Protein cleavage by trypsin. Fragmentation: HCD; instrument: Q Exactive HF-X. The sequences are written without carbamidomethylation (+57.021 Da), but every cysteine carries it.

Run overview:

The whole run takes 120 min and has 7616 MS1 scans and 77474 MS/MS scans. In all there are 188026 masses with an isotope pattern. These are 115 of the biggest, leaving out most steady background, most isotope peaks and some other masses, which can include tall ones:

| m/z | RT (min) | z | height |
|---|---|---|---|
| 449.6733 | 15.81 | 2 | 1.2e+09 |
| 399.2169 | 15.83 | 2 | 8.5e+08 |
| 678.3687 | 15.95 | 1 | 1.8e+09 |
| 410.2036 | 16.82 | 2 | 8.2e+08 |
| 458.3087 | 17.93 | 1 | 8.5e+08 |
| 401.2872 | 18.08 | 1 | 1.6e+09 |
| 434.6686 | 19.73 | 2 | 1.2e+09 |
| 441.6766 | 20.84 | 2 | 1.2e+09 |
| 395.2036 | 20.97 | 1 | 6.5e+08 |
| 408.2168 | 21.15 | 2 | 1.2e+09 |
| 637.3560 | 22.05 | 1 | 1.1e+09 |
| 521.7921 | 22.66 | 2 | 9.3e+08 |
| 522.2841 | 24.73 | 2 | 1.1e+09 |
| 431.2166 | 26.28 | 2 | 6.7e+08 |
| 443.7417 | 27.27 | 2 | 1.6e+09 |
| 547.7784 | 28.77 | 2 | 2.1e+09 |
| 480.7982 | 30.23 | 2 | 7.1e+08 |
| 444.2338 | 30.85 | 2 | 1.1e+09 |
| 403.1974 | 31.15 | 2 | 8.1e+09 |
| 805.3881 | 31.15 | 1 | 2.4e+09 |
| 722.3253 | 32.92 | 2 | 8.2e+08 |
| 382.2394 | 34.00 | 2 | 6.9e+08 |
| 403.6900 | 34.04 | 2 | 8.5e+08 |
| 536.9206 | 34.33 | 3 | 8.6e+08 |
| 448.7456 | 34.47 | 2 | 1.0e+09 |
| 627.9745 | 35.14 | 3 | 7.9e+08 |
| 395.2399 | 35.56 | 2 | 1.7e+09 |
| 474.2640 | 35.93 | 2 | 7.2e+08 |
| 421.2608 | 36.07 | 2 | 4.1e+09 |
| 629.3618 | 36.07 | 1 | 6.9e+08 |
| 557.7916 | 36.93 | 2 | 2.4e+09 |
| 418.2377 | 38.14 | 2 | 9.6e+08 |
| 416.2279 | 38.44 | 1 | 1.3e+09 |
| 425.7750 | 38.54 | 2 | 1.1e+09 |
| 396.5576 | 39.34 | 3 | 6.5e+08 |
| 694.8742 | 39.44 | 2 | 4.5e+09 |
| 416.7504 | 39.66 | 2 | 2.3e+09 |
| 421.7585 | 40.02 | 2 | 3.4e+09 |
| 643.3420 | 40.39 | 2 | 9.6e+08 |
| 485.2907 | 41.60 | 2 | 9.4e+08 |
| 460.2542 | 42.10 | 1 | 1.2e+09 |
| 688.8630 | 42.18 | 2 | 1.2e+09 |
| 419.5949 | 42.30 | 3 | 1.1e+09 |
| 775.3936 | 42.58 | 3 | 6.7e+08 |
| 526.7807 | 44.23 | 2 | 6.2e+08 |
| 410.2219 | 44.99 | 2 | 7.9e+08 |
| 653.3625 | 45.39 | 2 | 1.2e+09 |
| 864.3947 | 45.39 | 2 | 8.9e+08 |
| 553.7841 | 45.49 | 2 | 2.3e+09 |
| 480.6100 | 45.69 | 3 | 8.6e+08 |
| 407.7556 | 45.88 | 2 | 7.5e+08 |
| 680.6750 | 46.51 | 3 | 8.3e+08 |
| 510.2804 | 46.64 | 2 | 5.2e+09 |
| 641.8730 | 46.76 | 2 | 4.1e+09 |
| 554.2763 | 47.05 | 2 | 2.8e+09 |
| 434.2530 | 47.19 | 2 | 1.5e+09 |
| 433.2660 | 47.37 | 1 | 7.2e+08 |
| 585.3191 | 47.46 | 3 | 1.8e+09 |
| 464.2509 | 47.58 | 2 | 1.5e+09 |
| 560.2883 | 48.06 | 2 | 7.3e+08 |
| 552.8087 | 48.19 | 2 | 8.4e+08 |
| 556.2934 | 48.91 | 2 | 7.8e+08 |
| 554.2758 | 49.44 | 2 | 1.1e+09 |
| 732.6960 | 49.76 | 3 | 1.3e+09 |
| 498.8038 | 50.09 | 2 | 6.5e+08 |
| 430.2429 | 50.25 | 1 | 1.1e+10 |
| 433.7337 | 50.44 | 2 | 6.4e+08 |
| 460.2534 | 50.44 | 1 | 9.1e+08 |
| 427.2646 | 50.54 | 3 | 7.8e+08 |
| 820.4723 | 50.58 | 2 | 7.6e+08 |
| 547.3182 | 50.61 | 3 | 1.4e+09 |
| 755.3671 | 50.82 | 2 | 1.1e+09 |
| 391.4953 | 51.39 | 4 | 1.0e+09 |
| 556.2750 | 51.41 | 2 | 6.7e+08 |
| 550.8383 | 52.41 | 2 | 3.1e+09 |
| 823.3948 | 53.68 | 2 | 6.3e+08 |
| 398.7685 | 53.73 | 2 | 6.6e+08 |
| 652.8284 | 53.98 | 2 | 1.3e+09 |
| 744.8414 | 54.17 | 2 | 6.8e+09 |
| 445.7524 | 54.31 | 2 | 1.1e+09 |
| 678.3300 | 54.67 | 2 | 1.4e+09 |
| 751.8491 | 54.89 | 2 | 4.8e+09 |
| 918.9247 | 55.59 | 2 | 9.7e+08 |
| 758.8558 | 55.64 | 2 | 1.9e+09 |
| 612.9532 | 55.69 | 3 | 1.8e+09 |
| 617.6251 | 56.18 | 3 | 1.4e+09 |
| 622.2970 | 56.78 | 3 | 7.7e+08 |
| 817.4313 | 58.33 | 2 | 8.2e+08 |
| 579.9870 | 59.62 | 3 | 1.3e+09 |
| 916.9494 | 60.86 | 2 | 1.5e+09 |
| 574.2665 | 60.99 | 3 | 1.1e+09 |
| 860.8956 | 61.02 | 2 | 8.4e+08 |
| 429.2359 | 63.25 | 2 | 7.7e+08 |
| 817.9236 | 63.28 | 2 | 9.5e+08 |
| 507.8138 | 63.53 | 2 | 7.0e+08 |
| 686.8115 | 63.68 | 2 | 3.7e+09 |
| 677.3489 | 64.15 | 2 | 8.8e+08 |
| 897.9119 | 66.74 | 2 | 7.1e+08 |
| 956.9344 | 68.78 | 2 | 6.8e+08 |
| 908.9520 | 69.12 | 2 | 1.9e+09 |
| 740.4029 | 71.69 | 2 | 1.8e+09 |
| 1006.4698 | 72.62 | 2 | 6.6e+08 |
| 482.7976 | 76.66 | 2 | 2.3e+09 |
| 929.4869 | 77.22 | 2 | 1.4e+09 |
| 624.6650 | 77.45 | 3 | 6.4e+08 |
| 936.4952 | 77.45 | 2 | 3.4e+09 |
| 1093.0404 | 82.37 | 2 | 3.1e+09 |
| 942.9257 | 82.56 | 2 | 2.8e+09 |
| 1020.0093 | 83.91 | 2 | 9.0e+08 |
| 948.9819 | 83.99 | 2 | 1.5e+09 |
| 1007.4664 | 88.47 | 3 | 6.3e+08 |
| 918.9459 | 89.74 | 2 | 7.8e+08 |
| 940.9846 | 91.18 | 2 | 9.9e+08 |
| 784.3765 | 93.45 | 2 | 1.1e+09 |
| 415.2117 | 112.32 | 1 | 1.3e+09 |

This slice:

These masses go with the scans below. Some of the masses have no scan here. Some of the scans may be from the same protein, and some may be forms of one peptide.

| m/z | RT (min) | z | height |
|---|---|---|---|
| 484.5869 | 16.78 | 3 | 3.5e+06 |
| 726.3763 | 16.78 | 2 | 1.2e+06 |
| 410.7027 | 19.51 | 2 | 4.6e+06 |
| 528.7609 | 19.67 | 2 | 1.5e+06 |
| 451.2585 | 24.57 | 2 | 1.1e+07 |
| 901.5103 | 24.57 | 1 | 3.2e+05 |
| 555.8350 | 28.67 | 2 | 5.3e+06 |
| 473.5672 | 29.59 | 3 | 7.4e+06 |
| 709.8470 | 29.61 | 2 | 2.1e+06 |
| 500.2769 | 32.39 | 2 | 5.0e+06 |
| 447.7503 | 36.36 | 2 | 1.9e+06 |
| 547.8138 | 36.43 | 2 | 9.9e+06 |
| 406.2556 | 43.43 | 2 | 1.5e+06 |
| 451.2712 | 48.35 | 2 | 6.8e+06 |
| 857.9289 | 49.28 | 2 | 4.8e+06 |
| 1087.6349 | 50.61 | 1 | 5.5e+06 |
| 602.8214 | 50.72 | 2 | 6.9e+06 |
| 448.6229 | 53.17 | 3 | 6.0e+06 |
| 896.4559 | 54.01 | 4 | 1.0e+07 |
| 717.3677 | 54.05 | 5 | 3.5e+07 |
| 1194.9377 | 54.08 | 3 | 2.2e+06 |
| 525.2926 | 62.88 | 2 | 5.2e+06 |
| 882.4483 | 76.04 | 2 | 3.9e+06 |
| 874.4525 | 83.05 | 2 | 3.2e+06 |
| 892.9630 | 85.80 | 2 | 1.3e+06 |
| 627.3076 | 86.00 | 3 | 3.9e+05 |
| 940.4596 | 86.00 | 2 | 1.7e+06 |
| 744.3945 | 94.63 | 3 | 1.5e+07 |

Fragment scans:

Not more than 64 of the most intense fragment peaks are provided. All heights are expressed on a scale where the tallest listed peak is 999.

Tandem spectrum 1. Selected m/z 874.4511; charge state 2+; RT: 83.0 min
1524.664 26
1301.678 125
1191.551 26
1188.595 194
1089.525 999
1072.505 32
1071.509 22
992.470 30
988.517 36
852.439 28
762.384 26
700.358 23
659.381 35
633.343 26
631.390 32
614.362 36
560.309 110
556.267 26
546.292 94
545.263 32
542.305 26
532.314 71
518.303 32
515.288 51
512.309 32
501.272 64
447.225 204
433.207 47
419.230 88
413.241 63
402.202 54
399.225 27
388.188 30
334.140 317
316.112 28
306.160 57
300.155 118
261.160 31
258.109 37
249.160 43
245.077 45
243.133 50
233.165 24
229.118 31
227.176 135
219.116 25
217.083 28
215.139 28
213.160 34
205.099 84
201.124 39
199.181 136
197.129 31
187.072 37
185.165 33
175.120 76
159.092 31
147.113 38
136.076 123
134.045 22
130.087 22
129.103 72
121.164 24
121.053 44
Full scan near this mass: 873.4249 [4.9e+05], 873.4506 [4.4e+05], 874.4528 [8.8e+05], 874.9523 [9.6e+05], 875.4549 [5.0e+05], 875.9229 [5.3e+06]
Proposed peptide: FGEILVPTEEVVEMR
Assignment confidence: confident
Marked peaks: 175.120 -> y1 | 306.160 -> y2 | 633.343 -> y5 | 762.384 -> y6 | 992.470 -> y8 | 1089.525 -> y9 | 545.263 -> y9 2+ | 1188.595 -> y10 | 1301.678 -> y11 | 205.099 -> b2 | 334.140 -> b3 | 447.225 -> b4 | 560.309 -> b5 | 659.381 -> b6 | 1071.509 -> y9-H2O | 1072.505 -> y9-NH3 | 419.230 -> a4 | 532.314 -> a5 | 185.165 -> int. LV-CO | 187.072 -> int. GE | 197.129 -> int. VP | 199.181 -> int. IL-CO | 201.124 -> int. EV-CO | 213.160 -> int. LV | 215.139 -> int. EI-CO | 227.176 -> int. IL | 229.118 -> int. EV | 243.133 -> int. EI | 300.155 -> int. GEI | 413.241 -> int. GEIL

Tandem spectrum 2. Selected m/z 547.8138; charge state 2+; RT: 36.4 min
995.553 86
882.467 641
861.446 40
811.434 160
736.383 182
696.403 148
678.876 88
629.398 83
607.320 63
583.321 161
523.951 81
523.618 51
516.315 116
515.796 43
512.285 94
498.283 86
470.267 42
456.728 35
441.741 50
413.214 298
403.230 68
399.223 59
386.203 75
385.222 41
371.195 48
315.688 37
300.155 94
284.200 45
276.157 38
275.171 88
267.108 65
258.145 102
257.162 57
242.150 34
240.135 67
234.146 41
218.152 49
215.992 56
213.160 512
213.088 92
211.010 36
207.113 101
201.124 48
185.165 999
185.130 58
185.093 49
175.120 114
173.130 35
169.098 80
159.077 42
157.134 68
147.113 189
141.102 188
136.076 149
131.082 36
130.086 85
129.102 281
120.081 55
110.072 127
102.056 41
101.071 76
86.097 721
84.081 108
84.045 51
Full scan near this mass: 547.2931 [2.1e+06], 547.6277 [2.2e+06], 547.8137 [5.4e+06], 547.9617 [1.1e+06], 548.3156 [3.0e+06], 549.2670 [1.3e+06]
Proposed peptide: VLADLAVHEK
Assignment confidence: confident
Marked peaks: 147.113 -> y1 | 276.157 -> y2 | 413.214 -> y3 | 512.285 -> y4 | 583.321 -> y5 | 696.403 -> y6 | 811.434 -> y7 | 882.467 -> y8 | 441.741 -> y8 2+ | 995.553 -> y9 | 498.283 -> y9 2+ | 213.160 -> b2 | 284.200 -> b3 | 399.223 -> b4 | 129.102 -> y1-H2O | 130.086 -> y1-NH3 | 258.145 -> y2-H2O | 185.165 -> a2 | 157.134 -> int. LA-CO | 185.130 -> int. LA | 267.108 -> int. HE | 300.155 -> int. LAD | 371.195 -> int. ADLA | 84.045 -> imm. E-H2O | 84.081 -> imm. K-NH3 | 86.097 -> imm. L/I | 102.056 -> imm. E | 110.072 -> imm. H

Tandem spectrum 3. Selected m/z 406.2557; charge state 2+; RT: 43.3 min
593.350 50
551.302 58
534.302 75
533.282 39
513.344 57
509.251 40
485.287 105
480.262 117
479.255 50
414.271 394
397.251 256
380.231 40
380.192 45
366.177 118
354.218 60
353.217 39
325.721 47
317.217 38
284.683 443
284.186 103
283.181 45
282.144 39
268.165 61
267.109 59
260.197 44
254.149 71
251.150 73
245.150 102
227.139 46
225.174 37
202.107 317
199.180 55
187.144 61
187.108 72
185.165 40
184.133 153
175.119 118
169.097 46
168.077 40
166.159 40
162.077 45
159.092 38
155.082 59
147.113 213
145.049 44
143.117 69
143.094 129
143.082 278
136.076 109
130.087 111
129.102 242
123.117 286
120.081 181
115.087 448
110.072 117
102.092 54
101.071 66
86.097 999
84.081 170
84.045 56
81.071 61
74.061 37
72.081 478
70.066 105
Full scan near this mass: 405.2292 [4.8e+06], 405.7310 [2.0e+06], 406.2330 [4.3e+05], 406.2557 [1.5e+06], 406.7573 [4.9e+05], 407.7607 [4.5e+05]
Proposed peptide: AAAALPGLK
Assignment confidence: leaning
Marked peaks: 147.113 -> y1 | 260.197 -> y2 | 317.217 -> y3 | 414.271 -> y4 | 143.082 -> b2 | 129.102 -> y1-H2O | 130.087 -> y1-NH3 | 380.231 -> b5-H2O | 534.302 -> b7-H2O | 115.087 -> a2 | 397.251 -> parent-H2O 2+ | 268.165 -> int. LPG | 353.217 -> int. AALP | 70.066 -> imm. P | 84.081 -> imm. K-NH3 | 86.097 -> imm. L/I

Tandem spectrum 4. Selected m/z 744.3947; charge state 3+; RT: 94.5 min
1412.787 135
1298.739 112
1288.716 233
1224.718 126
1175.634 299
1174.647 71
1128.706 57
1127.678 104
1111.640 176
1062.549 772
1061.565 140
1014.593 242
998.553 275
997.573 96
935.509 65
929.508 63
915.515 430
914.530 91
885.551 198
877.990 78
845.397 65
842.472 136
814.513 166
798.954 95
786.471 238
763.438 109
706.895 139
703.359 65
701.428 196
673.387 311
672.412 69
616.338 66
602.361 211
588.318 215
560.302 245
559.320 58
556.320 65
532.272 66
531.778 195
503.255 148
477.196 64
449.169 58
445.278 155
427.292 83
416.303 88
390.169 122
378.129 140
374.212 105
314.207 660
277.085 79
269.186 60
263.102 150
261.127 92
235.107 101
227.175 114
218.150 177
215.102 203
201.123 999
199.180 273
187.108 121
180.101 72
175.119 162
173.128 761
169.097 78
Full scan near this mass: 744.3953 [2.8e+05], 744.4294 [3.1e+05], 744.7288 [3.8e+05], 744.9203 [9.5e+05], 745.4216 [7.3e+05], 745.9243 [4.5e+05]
Proposed peptide: VDFDAAAIQ(deam)GNLEALVADLKR at M+1
Assignment confidence: leaning
Runners-up: VDFDAAAIQGN(deam)LEALVADLKR at M+1 (doubtful)
Marked peaks, taking the likeliest candidate: 175.119 -> y1 | 602.361 -> y5 | 701.428 -> y6 | 814.513 -> y7 | 885.551 -> y8 | 1014.593 -> y9 | 1127.678 -> y10 | 1298.739 -> y12 | 215.102 -> b2 | 477.196 -> b4 | 997.573 -> y9-NH3 | 187.108 -> a2

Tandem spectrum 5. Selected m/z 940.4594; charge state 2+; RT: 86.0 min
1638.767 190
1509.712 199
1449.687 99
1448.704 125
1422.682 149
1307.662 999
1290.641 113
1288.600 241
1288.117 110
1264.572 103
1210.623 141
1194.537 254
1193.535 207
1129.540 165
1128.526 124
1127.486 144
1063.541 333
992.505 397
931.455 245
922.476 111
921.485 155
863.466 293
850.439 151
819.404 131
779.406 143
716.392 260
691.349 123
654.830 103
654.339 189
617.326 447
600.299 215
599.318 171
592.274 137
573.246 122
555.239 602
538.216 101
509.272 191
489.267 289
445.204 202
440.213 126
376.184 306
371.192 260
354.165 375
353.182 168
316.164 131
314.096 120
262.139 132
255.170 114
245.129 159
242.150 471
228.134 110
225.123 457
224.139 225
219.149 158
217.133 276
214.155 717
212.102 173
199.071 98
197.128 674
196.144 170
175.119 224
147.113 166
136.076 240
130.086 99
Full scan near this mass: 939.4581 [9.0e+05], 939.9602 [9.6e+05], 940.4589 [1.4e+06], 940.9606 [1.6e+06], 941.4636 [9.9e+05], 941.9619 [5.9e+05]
Proposed peptide: QLESDPFAEFVQLNDK
Assignment confidence: confident
Marked peaks: 147.113 -> y1 | 262.139 -> y2 | 376.184 -> y3 | 489.267 -> y4 | 617.326 -> y5 | 716.392 -> y6 | 863.466 -> y7 | 992.505 -> y8 | 1063.541 -> y9 | 1210.623 -> y10 | 1307.662 -> y11 | 654.339 -> y11 2+ | 1422.682 -> y12 | 1509.712 -> y13 | 1638.767 -> y14 | 242.150 -> b2 | 371.192 -> b3 | 573.246 -> b5 | 130.086 -> y1-NH3 | 599.318 -> y5-H2O | 600.299 -> y5-NH3 | 1290.641 -> y11-NH3 | 224.139 -> b2-H2O | 225.123 -> b2-NH3 | 353.182 -> b3-H2O | 354.165 -> b3-NH3 | 440.213 -> b4-H2O | 555.239 -> b5-H2O | 214.155 -> a2 | 931.455 -> parent-H2O 2+ | 217.133 -> int. PF-CO | 228.134 -> int. VQ | 245.129 -> int. PF | 316.164 -> int. PFA | 592.274 -> int. PFAEF | 691.349 -> int. PFAEFV
Further peaks fit a co-eluting peptide: VFPNMDVMRPADPEETAAAYAAALDR/3 at m/z 941.12, with 175.119 -> y1 | 779.406 -> y7 | 850.439 -> y8 | 921.485 -> y9 | 1448.704 -> y14

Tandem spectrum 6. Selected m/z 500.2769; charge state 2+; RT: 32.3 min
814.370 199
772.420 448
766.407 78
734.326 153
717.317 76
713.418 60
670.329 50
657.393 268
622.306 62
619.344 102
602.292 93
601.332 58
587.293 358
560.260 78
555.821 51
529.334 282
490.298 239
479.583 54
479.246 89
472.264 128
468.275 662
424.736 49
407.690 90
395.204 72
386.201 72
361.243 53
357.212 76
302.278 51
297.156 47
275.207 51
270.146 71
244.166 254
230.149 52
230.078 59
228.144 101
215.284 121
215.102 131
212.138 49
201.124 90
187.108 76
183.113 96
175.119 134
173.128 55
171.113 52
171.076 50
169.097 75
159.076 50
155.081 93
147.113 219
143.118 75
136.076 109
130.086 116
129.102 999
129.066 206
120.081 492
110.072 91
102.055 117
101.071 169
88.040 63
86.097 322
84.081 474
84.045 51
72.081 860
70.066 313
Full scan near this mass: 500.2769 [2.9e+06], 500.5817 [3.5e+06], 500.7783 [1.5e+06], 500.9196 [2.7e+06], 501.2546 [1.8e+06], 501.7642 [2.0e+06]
Proposed peptide: GAVDGAPATLK
Assignment confidence: confident
Marked peaks: 147.113 -> y1 | 361.243 -> y3 | 529.334 -> y5 | 657.393 -> y7 | 772.420 -> y8 | 129.066 -> b2 | 129.102 -> y1-H2O | 130.086 -> y1-NH3 | 101.071 -> a2 | 270.146 -> int. PAT | 297.156 -> int. GAPA | 70.066 -> imm. P | 72.081 -> imm. V | 84.081 -> imm. K-NH3 | 86.097 -> imm. L/I | 88.040 -> imm. D
Further peaks fit a co-eluting peptide: RAPFDM(ox)FEGGTKK/3 at m/z 500.58, with 228.144 -> b2 | 275.207 -> y2 | 472.264 -> b4 | 490.298 -> y5 | 587.293 -> b5 | 619.344 -> y6 | 734.326 -> b6 | 766.407 -> y7

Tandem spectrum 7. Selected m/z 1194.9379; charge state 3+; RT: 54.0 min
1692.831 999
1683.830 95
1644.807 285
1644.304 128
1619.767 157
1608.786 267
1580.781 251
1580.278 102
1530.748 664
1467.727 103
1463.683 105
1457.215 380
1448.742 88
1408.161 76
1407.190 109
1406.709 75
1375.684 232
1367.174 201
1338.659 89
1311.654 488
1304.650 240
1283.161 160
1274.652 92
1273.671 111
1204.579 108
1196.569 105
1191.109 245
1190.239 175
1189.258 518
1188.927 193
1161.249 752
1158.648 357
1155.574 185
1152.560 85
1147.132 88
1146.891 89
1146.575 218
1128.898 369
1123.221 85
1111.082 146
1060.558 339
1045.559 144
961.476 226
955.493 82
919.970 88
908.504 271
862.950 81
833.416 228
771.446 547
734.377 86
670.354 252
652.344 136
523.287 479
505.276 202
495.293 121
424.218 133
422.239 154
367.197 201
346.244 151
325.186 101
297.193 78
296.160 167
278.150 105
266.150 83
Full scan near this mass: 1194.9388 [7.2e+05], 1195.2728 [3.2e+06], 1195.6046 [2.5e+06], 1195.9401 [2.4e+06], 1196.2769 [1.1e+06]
Proposed peptide: TPPAGVFYQGWSATPIANGSLGHDIHHPRGDAKK
Assignment confidence: confident
Marked peaks: 346.244 -> y3 | 771.446 -> y7 | 908.504 -> y8 | 1045.559 -> y9 | 1158.648 -> y10 | 1273.671 -> y11 | 734.377 -> y13 2+ | 862.950 -> y16 2+ | 919.970 -> y17 2+ | 955.493 -> y18 2+ | 1060.558 -> y20 2+ | 1111.082 -> y21 2+ | 1283.161 -> y24 2+ | 1311.654 -> y25 2+ | 1375.684 -> y26 2+ | 1457.215 -> y27 2+ | 1530.748 -> y28 2+ | 1580.278 -> y29 2+ | 1608.786 -> y30 2+ | 1644.304 -> y31 2+ | 1692.831 -> y32 2+ | 1128.898 -> y32 3+ | 1161.249 -> y33 3+ | 296.160 -> b3 | 367.197 -> b4 | 424.218 -> b5 | 523.287 -> b6 | 670.354 -> b7 | 833.416 -> b8 | 961.476 -> b9 | 1204.579 -> b11 | 1463.683 -> b14 | 1155.574 -> b23 2+ | 1274.652 -> y24-NH3 2+ | 1367.174 -> y26-NH3 2+ | 1683.830 -> y32-H2O 2+ | 278.150 -> b3-H2O | 505.276 -> b6-H2O | 652.344 -> b7-H2O | 1146.575 -> b23-H2O 2+ | 495.293 -> a6 | 1188.927 -> parent-H2O 3+ | 1189.258 -> parent-NH3 3+ | 266.150 -> int. PPA | 325.186 -> int. PAGV | 422.239 -> int. PPAGV | 1580.781 -> y29 2+ isotope | 1644.807 -> y31 2+ isotope

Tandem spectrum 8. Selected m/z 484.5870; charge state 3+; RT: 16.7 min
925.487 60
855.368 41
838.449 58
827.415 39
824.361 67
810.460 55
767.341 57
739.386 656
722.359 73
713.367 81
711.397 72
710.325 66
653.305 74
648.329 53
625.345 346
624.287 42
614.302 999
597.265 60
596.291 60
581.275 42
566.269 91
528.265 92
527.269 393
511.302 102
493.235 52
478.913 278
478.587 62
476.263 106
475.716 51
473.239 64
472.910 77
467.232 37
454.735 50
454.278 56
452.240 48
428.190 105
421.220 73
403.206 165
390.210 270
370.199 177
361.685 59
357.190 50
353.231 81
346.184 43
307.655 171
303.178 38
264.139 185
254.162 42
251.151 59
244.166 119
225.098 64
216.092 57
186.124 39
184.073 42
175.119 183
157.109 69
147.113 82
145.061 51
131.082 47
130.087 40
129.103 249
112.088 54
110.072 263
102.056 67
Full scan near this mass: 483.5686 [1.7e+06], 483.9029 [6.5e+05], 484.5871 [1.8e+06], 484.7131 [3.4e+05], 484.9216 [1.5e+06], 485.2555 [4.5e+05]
Proposed peptide: RPVTGNNVSHSQR
Assignment confidence: confident
Marked peaks: 175.119 -> y1 | 303.178 -> y2 | 390.210 -> y3 | 527.269 -> y4 | 264.139 -> y4 2+ | 614.302 -> y5 | 307.655 -> y5 2+ | 713.367 -> y6 | 357.190 -> y6 2+ | 827.415 -> y7 | 648.329 -> y12 2+ | 254.162 -> b2 | 353.231 -> b3 | 454.278 -> b4 | 511.302 -> b5 | 625.345 -> b6 | 739.386 -> b7 | 370.199 -> b7 2+ | 838.449 -> b8 | 925.487 -> b9 | 157.109 -> y1-H2O | 596.291 -> y5-H2O | 722.359 -> b7-NH3 | 361.685 -> b7-NH3 2+ | 454.735 -> b9-NH3 2+ | 711.397 -> a7 | 810.460 -> a8 | 478.587 -> parent-H2O 3+ | 478.913 -> parent-NH3 3+ | 225.098 -> int. SH | 110.072 -> imm. H | 112.088 -> imm. R-NH3

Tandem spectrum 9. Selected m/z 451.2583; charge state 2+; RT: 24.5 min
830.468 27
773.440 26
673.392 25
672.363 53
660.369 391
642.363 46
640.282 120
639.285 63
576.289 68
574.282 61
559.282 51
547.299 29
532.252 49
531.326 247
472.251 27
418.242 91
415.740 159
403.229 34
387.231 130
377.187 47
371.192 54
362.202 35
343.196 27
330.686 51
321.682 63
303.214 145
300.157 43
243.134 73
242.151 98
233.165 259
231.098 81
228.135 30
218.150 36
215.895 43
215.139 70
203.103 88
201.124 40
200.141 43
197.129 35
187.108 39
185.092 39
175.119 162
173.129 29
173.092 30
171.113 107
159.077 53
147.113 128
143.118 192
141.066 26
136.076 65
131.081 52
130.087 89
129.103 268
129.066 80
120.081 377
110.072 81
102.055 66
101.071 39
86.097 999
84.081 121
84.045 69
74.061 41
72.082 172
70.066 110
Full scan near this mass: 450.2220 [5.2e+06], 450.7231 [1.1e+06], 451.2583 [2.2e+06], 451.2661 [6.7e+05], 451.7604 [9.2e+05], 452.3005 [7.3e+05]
Proposed peptide: AGIEIDRK
Assignment confidence: confident
Marked peaks: 147.113 -> y1 | 303.214 -> y2 | 418.242 -> y3 | 531.326 -> y4 | 660.369 -> y5 | 330.686 -> y5 2+ | 387.231 -> y6 2+ | 830.468 -> y7 | 415.740 -> y7 2+ | 129.066 -> b2 | 242.151 -> b3 | 371.192 -> b4 | 129.103 -> y1-H2O | 130.087 -> y1-NH3 | 642.363 -> y5-H2O | 321.682 -> y5-H2O 2+ | 101.071 -> a2 | 343.196 -> a4 | 143.118 -> int. GI-CO | 171.113 -> int. GI | 215.139 -> int. IE-CO | 243.134 -> int. IE | 300.157 -> int. GIE | 84.045 -> imm. E-H2O | 84.081 -> imm. K-NH3 | 86.097 -> imm. L/I | 102.055 -> imm. E

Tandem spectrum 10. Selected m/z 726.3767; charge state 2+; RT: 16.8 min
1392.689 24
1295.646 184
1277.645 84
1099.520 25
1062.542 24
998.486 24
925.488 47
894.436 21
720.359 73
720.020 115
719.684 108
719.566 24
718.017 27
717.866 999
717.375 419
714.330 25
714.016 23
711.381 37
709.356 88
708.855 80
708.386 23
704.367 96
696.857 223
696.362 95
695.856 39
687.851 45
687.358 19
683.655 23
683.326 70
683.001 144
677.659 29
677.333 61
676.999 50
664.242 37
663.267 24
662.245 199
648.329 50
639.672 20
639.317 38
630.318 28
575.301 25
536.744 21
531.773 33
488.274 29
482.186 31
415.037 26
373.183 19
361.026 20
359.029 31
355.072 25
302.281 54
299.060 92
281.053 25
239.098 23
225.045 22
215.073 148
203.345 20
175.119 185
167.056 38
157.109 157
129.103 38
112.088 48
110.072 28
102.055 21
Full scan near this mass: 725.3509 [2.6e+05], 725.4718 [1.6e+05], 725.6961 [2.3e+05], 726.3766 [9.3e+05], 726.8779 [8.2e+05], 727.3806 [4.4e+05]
Same neutral mass as scan 8, in a different charge state and at about the same time. The peaks in common include scan 8's b9, y1 and y12 2+.
Proposed peptide: RPVTGNNVSHSQR
Assignment confidence: confident
Marked peaks: 175.119 -> y1 | 998.486 -> y9 | 1099.520 -> y10 | 1295.646 -> y12 | 648.329 -> y12 2+ | 925.488 -> b9 | 1062.542 -> b10 | 531.773 -> b10 2+ | 575.301 -> b11 2+ | 1277.645 -> b12 | 639.317 -> b12 2+ | 157.109 -> y1-H2O | 373.183 -> y3-NH3 | 630.318 -> b12-H2O 2+ | 717.375 -> parent-H2O 2+ | 717.866 -> parent-NH3 2+ | 110.072 -> imm. H | 112.088 -> imm. R-NH3

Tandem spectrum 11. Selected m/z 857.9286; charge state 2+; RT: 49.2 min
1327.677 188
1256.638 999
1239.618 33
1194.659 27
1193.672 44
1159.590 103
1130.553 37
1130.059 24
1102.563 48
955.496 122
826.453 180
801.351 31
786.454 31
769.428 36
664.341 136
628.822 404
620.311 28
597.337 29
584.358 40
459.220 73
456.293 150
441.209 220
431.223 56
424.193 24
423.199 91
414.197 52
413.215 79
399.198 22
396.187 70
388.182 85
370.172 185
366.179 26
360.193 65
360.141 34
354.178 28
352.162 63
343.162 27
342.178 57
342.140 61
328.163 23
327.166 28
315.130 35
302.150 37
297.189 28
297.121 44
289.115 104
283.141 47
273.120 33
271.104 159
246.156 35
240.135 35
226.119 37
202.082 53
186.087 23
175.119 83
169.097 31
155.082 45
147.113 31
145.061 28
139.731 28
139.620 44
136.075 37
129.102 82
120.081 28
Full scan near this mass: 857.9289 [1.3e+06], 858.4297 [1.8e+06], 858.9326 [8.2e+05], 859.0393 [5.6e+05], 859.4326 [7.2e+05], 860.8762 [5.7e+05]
Proposed peptide: SGGSVAPGFEGGQQPLAR
Assignment confidence: confident
Marked peaks: 175.119 -> y1 | 246.156 -> y2 | 456.293 -> y4 | 584.358 -> y5 | 769.428 -> y7 | 826.453 -> y8 | 955.496 -> y9 | 1102.563 -> y10 | 1159.590 -> y11 | 1256.638 -> y12 | 628.822 -> y12 2+ | 1327.677 -> y13 | 664.341 -> y13 2+ | 145.061 -> b2 | 202.082 -> b3 | 289.115 -> b4 | 388.182 -> b5 | 459.220 -> b6 | 1239.618 -> y12-NH3 | 620.311 -> y12-NH3 2+ | 271.104 -> b4-H2O | 370.172 -> b5-H2O | 441.209 -> b6-H2O | 431.223 -> a6 | 155.082 -> int. PG | 169.097 -> int. AP | 186.087 -> int. GQ | 226.119 -> int. QP | 302.150 -> int. PGF | 354.178 -> int. QQP | 120.081 -> imm. F

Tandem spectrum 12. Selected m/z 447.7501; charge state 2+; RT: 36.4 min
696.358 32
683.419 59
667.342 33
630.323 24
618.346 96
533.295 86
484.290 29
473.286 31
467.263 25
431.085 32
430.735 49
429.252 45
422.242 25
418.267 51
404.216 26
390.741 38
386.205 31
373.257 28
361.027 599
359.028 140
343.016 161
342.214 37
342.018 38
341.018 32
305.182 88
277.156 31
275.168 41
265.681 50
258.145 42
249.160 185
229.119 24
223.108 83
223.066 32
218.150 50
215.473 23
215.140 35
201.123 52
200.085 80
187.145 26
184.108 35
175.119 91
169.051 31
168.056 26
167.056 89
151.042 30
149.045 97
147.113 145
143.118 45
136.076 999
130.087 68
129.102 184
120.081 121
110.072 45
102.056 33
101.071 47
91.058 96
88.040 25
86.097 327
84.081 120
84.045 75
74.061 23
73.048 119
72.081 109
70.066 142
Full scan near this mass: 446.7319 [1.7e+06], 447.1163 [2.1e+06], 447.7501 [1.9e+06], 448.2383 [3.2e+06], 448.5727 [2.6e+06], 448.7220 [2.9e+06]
Proposed peptide: YLTLEQK
Assignment confidence: tentative
Marked peaks: 147.113 -> y1 | 275.168 -> y2 | 404.216 -> y3 | 618.346 -> y5 | 277.156 -> b2 | 129.102 -> y1-H2O | 130.087 -> y1-NH3 | 258.145 -> y2-NH3 | 386.205 -> y3-H2O | 249.160 -> a2 | 74.061 -> imm. T | 84.045 -> imm. E-H2O | 84.081 -> imm. K-NH3 | 86.097 -> imm. L/I | 101.071 -> imm. Q | 102.056 -> imm. E | 136.076 -> imm. Y

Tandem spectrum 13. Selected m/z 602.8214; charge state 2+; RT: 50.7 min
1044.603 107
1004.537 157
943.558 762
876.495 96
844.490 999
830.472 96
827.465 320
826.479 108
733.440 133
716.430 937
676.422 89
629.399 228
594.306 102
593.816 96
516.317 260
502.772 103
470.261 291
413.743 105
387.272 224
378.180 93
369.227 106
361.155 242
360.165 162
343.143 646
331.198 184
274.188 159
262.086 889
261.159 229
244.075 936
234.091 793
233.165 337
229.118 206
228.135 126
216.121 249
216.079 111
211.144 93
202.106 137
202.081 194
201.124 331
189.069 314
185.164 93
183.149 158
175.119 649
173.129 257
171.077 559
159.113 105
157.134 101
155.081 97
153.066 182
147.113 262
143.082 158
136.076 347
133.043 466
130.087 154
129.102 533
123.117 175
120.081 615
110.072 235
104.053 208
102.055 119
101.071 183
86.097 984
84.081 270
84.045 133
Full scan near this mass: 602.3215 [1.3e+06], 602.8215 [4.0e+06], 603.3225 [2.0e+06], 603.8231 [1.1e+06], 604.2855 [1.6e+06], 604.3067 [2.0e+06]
Proposed peptide: CTVQSLEIVR
Assignment confidence: confident
Marked peaks: 175.119 -> y1 | 274.188 -> y2 | 387.272 -> y3 | 516.317 -> y4 | 629.399 -> y5 | 716.430 -> y6 | 844.490 -> y7 | 943.558 -> y8 | 1044.603 -> y9 | 262.086 -> b2 | 361.155 -> b3 | 826.479 -> y7-H2O | 827.465 -> y7-NH3 | 413.743 -> y7-H2O 2+ | 244.075 -> b2-H2O | 343.143 -> b3-H2O | 133.043 -> a1 | 234.091 -> a2 | 593.816 -> parent-H2O 2+ | 594.306 -> parent-NH3 2+ | 173.129 -> int. TV-CO | 201.124 -> int. TV | 228.135 -> int. VQ | 84.045 -> imm. E-H2O | 86.097 -> imm. L/I | 101.071 -> imm. Q | 102.055 -> imm. E

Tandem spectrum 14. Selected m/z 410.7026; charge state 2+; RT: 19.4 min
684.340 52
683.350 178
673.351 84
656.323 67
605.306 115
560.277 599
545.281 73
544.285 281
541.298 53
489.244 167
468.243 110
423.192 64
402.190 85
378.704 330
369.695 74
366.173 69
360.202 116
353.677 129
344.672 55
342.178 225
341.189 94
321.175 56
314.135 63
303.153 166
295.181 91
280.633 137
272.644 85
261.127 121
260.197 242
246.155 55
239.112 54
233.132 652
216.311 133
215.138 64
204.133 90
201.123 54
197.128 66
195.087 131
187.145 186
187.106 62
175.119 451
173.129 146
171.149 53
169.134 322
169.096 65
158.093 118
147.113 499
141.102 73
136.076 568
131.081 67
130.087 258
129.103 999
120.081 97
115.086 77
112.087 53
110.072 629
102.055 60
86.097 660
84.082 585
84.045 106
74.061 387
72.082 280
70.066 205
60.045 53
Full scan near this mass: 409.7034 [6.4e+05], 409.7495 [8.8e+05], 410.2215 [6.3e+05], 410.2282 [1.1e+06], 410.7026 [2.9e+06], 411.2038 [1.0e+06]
Proposed peptide: M(ox)LAANER
Assignment confidence: leaning
Marked peaks: 175.119 -> y1 | 489.244 -> y4 | 560.277 -> y5 | 673.351 -> y6 | 261.127 -> b2 | 158.093 -> y1-NH3 | 197.128 -> b2-CH4SO | 233.132 -> a2 | 378.704 -> parent-CH4SO 2+ | 402.190 -> parent-NH3 2+ | 84.045 -> imm. E-H2O | 86.097 -> imm. L/I | 102.055 -> imm. E | 112.087 -> imm. R-NH3

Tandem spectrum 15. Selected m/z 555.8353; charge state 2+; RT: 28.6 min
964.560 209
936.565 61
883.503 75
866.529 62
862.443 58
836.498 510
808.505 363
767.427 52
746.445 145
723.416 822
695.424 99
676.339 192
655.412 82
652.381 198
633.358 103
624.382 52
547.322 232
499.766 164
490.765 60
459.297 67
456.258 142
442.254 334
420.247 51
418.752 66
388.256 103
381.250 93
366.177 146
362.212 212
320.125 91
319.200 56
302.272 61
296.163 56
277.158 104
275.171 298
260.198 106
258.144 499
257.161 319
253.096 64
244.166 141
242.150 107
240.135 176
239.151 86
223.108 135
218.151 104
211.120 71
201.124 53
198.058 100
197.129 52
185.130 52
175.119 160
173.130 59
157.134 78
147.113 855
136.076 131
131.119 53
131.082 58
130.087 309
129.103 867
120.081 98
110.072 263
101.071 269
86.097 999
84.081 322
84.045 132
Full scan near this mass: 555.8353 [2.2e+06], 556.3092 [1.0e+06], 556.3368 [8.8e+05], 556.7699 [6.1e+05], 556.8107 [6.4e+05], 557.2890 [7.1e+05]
Proposed peptide: AREVPVAIQK
Assignment confidence: confident
Marked peaks: 147.113 -> y1 | 275.171 -> y2 | 388.256 -> y3 | 459.297 -> y4 | 655.412 -> y6 | 456.258 -> b4 | 277.158 -> b5 2+ | 652.381 -> b6 | 723.416 -> b7 | 362.212 -> b7 2+ | 836.498 -> b8 | 418.752 -> b8 2+ | 964.560 -> b9 | 129.103 -> y1-H2O | 130.087 -> y1-NH3 | 257.161 -> y2-H2O | 258.144 -> y2-NH3 | 211.120 -> b2-NH3 | 624.382 -> a6 | 695.424 -> a7 | 808.505 -> a8 | 936.565 -> a9 | 547.322 -> parent-NH3 2+ | 157.134 -> int. AI-CO | 185.130 -> int. AI | 197.129 -> int. VP | 242.150 -> int. IQ | 381.250 -> int. PVAI | 84.045 -> imm. E-H2O | 84.081 -> imm. K-NH3 | 86.097 -> imm. L/I | 101.071 -> imm. Q
Further peaks fit a co-eluting peptide: IDHLNVTTAK/2 at m/z 556.31, with 218.151 -> y2 | 319.200 -> y3 | 366.177 -> b3 | 420.247 -> y4 | 633.358 -> y6 | 746.445 -> y7 | 883.503 -> y8

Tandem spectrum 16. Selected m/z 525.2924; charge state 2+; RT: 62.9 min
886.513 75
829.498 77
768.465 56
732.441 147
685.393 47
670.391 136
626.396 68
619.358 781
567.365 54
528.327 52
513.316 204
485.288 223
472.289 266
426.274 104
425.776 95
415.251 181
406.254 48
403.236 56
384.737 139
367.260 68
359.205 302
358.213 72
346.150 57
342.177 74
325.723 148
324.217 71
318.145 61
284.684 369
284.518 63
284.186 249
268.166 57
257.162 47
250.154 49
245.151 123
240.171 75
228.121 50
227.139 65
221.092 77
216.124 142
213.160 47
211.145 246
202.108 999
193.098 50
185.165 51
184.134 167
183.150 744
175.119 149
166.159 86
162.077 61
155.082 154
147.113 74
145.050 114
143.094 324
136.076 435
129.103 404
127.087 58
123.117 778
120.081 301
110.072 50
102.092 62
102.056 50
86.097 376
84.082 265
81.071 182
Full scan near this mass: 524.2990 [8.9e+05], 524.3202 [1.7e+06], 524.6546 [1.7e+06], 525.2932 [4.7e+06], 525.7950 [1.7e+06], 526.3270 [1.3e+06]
Proposed peptide: YGPIFLPSR
Assignment confidence: confident
Marked peaks: 175.119 -> y1 | 359.205 -> y3 | 472.289 -> y4 | 619.358 -> y5 | 732.441 -> y6 | 829.498 -> y7 | 415.251 -> y7 2+ | 886.513 -> y8 | 221.092 -> b2 | 318.145 -> b3 | 342.177 -> y3-NH3 | 358.213 -> y6-NH3 2+ | 193.098 -> a2 | 268.166 -> int. GPI | 86.097 -> imm. L/I | 120.081 -> imm. F | 136.076 -> imm. Y

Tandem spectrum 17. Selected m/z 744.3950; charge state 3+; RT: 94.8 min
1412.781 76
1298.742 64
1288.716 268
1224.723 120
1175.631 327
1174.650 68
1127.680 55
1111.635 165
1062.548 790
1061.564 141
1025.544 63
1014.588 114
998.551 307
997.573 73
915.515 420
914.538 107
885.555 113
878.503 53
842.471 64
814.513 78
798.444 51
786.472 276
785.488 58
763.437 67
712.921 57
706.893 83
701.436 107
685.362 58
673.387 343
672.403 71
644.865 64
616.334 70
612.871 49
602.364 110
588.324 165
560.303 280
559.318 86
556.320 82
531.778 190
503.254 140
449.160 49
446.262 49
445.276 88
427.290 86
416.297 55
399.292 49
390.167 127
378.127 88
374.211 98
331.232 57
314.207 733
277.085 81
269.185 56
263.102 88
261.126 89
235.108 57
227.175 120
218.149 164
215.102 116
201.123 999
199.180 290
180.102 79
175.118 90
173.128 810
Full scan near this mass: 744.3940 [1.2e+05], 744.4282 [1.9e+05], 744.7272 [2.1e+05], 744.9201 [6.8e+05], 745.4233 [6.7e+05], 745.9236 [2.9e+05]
Proposed peptide: VDFDAAAIQ(deam)GNLEALVADLKR at M+1
Assignment confidence: leaning
Runners-up: VDFDAAAIQGN(deam)LEALVADLKR at M+1 (doubtful)
Marked peaks, taking the likeliest candidate: 175.118 -> y1 | 416.297 -> y3 | 602.364 -> y5 | 701.436 -> y6 | 814.513 -> y7 | 885.555 -> y8 | 1014.588 -> y9 | 1127.680 -> y10 | 1298.742 -> y12 | 215.102 -> b2 | 997.573 -> y9-NH3

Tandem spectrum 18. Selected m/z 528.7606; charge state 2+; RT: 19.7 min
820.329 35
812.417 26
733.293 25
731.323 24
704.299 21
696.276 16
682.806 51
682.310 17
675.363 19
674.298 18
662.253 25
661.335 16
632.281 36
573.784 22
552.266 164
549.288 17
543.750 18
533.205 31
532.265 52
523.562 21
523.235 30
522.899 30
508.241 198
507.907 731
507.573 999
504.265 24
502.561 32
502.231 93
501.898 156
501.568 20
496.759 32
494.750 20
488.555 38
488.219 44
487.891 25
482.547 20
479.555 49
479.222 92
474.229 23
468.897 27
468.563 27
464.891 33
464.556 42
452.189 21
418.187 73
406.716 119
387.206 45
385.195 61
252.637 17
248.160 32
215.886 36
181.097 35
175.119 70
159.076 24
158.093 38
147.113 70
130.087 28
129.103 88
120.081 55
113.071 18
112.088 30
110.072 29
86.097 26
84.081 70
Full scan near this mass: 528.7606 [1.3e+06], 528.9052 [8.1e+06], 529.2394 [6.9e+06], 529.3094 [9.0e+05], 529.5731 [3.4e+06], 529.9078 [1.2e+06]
Proposed peptide: M(ox)PHAQDITK
Assignment confidence: fairly confident
Marked peaks: 147.113 -> y1 | 248.160 -> y2 | 675.363 -> y6 | 812.417 -> y7 | 406.716 -> y7 2+ | 696.276 -> b6 | 129.103 -> y1-H2O | 130.087 -> y1-NH3 | 181.097 -> b2-CH4SO | 632.281 -> b6-CH4SO | 496.759 -> parent-CH4SO 2+ | 84.081 -> imm. K-NH3 | 86.097 -> imm. L/I | 110.072 -> imm. H

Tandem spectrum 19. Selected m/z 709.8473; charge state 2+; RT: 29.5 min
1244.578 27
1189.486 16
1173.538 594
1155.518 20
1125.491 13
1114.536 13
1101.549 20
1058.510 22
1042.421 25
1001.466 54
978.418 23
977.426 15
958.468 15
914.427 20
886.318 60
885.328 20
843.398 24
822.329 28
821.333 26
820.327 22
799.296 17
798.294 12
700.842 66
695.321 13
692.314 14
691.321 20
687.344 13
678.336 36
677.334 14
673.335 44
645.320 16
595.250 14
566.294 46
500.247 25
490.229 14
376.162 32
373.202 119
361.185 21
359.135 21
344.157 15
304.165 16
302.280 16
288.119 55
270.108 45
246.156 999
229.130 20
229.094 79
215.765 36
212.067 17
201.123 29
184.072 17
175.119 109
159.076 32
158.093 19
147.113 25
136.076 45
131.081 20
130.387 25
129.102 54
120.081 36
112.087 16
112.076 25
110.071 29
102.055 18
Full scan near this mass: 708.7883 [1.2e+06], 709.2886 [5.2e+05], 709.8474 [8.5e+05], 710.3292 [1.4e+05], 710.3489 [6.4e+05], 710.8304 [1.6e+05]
Proposed peptide: ASEISADRVEDAR
Assignment confidence: confident
Marked peaks: 175.119 -> y1 | 246.156 -> y2 | 361.185 -> y3 | 490.229 -> y4 | 373.202 -> y6 2+ | 566.294 -> y10 2+ | 159.076 -> b2 | 288.119 -> b3 | 1058.510 -> b10 | 1173.538 -> b11 | 1244.578 -> b12 | 158.093 -> y1-NH3 | 229.130 -> y2-NH3 | 344.157 -> y3-NH3 | 843.398 -> y7-NH3 | 914.427 -> y8-NH3 | 1001.466 -> y9-NH3 | 270.108 -> b3-H2O | 1155.518 -> b11-H2O | 131.081 -> a2 | 700.842 -> parent-H2O 2+ | 201.123 -> int. IS | 500.247 -> int. DRVE | 102.055 -> imm. E | 112.087 -> imm. R-NH3

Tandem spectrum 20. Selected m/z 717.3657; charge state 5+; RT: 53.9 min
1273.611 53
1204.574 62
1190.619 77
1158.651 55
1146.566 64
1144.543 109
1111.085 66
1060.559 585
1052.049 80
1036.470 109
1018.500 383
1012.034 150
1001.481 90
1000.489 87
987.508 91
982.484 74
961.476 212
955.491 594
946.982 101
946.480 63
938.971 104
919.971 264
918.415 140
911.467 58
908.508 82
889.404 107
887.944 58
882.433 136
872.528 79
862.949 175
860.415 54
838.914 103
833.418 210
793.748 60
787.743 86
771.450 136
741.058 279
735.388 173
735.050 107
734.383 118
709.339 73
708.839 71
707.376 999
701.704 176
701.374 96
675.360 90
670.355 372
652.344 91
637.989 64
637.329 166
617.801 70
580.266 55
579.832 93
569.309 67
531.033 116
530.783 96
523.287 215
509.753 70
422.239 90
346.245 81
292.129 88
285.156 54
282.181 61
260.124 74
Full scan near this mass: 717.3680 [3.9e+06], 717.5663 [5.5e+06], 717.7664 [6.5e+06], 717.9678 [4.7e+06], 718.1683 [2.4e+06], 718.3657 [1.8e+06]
Same neutral mass as scan 7, at another charge and at about the same time. Shared peaks include scan 7's y8, y10, y13 2+, y16 2+, y17 2+, y18 2+, y20 2+ and y21 2+.
Proposed peptide: TPPAGVFYQGWSATPIANGSLGHDIHHPRGDAKK
Assignment confidence: fairly confident
Marked peaks: 346.245 -> y3 | 771.450 -> y7 | 908.508 -> y8 | 1158.651 -> y10 | 579.832 -> y10 2+ | 734.383 -> y13 2+ | 862.949 -> y16 2+ | 919.971 -> y17 2+ | 955.491 -> y18 2+ | 1012.034 -> y19 2+ | 1060.559 -> y20 2+ | 707.376 -> y20 3+ | 1111.085 -> y21 2+ | 741.058 -> y21 3+ | 793.748 -> y23 3+ | 523.287 -> b6 | 670.355 -> b7 | 833.418 -> b8 | 961.476 -> b9 | 1018.500 -> b10 | 1204.574 -> b11 | 911.467 -> y17-NH3 2+ | 946.480 -> y18-H2O 2+ | 946.982 -> y18-NH3 2+ | 1052.049 -> y20-NH3 2+ | 652.344 -> b7-H2O | 1000.489 -> b10-H2O | 1001.481 -> b10-NH3 | 1273.611 -> b12-H2O | 1146.566 -> b23-H2O 2+ | 260.124 -> int. SAT | 282.181 -> int. PIA | 292.129 -> int. YQ | 422.239 -> int. PPAGV | 569.309 -> int. PPAGVF

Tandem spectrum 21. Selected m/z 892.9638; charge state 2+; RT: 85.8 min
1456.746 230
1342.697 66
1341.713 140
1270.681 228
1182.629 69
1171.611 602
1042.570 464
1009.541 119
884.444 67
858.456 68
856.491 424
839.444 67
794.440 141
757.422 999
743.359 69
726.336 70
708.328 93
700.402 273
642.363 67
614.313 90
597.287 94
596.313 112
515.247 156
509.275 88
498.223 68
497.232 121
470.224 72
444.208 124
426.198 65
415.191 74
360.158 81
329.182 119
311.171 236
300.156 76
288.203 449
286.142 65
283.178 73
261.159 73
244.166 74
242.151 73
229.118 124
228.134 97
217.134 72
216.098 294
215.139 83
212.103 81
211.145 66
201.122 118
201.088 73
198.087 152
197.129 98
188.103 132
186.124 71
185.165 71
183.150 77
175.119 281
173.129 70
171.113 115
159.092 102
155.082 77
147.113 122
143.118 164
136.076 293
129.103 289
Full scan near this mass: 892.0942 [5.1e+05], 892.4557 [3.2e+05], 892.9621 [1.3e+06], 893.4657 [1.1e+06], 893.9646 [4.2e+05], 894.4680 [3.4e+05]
Proposed peptide: NTIDAVEWVGP(ox)ALDLR
Assignment confidence: leaning
Marked peaks: 175.119 -> y1 | 288.203 -> y2 | 700.402 -> y6 | 757.422 -> y7 | 856.491 -> y8 | 1042.570 -> y9 | 1171.611 -> y10 | 1270.681 -> y11 | 1341.713 -> y12 | 1456.746 -> y13 | 216.098 -> b2 | 329.182 -> b3 | 444.208 -> b4 | 515.247 -> b5 | 614.313 -> b6 | 743.359 -> b7 | 198.087 -> b2-H2O | 311.171 -> b3-H2O | 426.198 -> b4-H2O | 497.232 -> b5-H2O | 498.223 -> b5-NH3 | 597.287 -> b6-NH3 | 726.336 -> b7-NH3 | 188.103 -> a2 | 884.444 -> parent-NH3 2+ | 143.118 -> int. AV-CO | 171.113 -> int. AV | 197.129 -> int. TI-H2O | 201.122 -> int. ID-CO | 215.139 -> int. TI | 229.118 -> int. ID | 286.142 -> int. DAV | 300.156 -> int. IDA | 159.092 -> imm. W

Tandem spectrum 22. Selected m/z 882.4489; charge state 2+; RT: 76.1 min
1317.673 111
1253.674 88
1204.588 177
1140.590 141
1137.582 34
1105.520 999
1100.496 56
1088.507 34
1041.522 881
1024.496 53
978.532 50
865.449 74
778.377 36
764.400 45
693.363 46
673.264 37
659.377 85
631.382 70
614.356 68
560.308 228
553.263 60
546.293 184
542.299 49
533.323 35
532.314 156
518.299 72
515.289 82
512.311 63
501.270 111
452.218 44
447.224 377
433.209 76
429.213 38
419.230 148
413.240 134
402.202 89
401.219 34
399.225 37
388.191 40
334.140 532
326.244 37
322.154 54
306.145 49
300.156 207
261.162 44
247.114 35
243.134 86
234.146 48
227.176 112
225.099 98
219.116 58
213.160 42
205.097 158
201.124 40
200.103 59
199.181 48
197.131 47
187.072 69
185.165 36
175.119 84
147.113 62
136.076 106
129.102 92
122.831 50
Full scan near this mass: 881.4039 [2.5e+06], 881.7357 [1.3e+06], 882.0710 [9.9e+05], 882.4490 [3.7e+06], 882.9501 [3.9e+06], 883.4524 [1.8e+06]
Relative to scan 1, the neutral mass is about 16.00 Da heavier. The peaks in common include that scan's b2, b3, b4, b5, b6 and y1. Moved by the same mass, divided by the ion's charge: scan 1's y2 to 322.154, y6 to 778.377, y9 to 1105.520, y9 2+ to 553.263, y10 to 1204.588.
Proposed peptide: FGEILVPTEEVVEM(ox)R
Assignment confidence: confident
Marked peaks: 175.119 -> y1 | 322.154 -> y2 | 778.377 -> y6 | 1105.520 -> y9 | 553.263 -> y9 2+ | 1204.588 -> y10 | 1317.673 -> y11 | 205.097 -> b2 | 334.140 -> b3 | 447.224 -> b4 | 560.308 -> b5 | 659.377 -> b6 | 1041.522 -> y9-CH4SO | 1140.590 -> y10-CH4SO | 1253.674 -> y11-CH4SO | 429.213 -> b4-H2O | 542.299 -> b5-H2O | 306.145 -> a3 | 419.230 -> a4 | 532.314 -> a5 | 631.382 -> a6 | 185.165 -> int. LV-CO | 187.072 -> int. GE | 199.181 -> int. IL-CO | 213.160 -> int. LV | 227.176 -> int. IL | 243.134 -> int. EI | 300.156 -> int. GEI | 326.244 -> int. ILV | 413.240 -> int. GEIL

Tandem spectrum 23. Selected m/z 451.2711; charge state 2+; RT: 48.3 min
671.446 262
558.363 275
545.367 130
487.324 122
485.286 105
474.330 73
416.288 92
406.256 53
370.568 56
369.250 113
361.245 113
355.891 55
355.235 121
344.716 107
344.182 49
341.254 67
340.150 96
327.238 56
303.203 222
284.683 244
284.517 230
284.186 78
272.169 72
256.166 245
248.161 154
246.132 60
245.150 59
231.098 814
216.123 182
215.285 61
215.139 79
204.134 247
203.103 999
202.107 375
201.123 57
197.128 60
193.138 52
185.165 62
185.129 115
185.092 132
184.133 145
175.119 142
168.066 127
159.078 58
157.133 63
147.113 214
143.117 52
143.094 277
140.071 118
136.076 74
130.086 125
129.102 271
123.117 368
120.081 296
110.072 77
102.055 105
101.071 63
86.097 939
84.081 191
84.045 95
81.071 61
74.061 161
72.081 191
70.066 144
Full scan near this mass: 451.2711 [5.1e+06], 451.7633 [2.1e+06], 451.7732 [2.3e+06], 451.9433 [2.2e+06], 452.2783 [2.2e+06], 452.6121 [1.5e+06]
Proposed peptide: unidentified

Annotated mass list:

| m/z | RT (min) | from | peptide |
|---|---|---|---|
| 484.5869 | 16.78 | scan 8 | RPVTGNNVSHSQR |
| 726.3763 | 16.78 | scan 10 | RPVTGNNVSHSQR |
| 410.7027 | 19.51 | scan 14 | M(ox)LAANER (uncertain) |
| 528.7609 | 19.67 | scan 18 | M(ox)PHAQDITK |
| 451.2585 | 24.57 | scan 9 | AGIEIDRK |
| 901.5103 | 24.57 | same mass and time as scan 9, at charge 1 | AGIEIDRK |
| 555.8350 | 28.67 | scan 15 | AREVPVAIQK |
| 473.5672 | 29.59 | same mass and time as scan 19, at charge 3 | ASEISADRVEDAR |
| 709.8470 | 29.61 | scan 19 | ASEISADRVEDAR |
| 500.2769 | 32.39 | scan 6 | GAVDGAPATLK |
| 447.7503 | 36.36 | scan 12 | YLTLEQK (only a guess) |
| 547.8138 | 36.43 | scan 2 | VLADLAVHEK |
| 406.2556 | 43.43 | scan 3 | AAAALPGLK (uncertain) |
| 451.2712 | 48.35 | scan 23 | not assigned |
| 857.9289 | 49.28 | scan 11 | SGGSVAPGFEGGQQPLAR |
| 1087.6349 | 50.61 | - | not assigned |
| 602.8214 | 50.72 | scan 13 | CTVQSLEIVR |
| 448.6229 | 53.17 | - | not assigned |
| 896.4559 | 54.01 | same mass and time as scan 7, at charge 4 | TPPAGVFYQGWSATPIANGSLGHDIHHPRGDAKK |
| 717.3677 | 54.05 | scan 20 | TPPAGVFYQGWSATPIANGSLGHDIHHPRGDAKK |
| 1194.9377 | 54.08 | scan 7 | TPPAGVFYQGWSATPIANGSLGHDIHHPRGDAKK |
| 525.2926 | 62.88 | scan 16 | YGPIFLPSR |
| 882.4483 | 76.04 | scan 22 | FGEILVPTEEVVEM(ox)R |
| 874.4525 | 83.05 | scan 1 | FGEILVPTEEVVEMR |
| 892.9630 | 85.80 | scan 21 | NTIDAVEWVGP(ox)ALDLR (uncertain) |
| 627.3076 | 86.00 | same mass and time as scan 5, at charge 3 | QLESDPFAEFVQLNDK |
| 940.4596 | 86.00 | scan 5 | QLESDPFAEFVQLNDK |
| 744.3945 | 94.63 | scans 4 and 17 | VDFDAAAIQ(deam)GNLEALVADLKR at M+1 (uncertain) |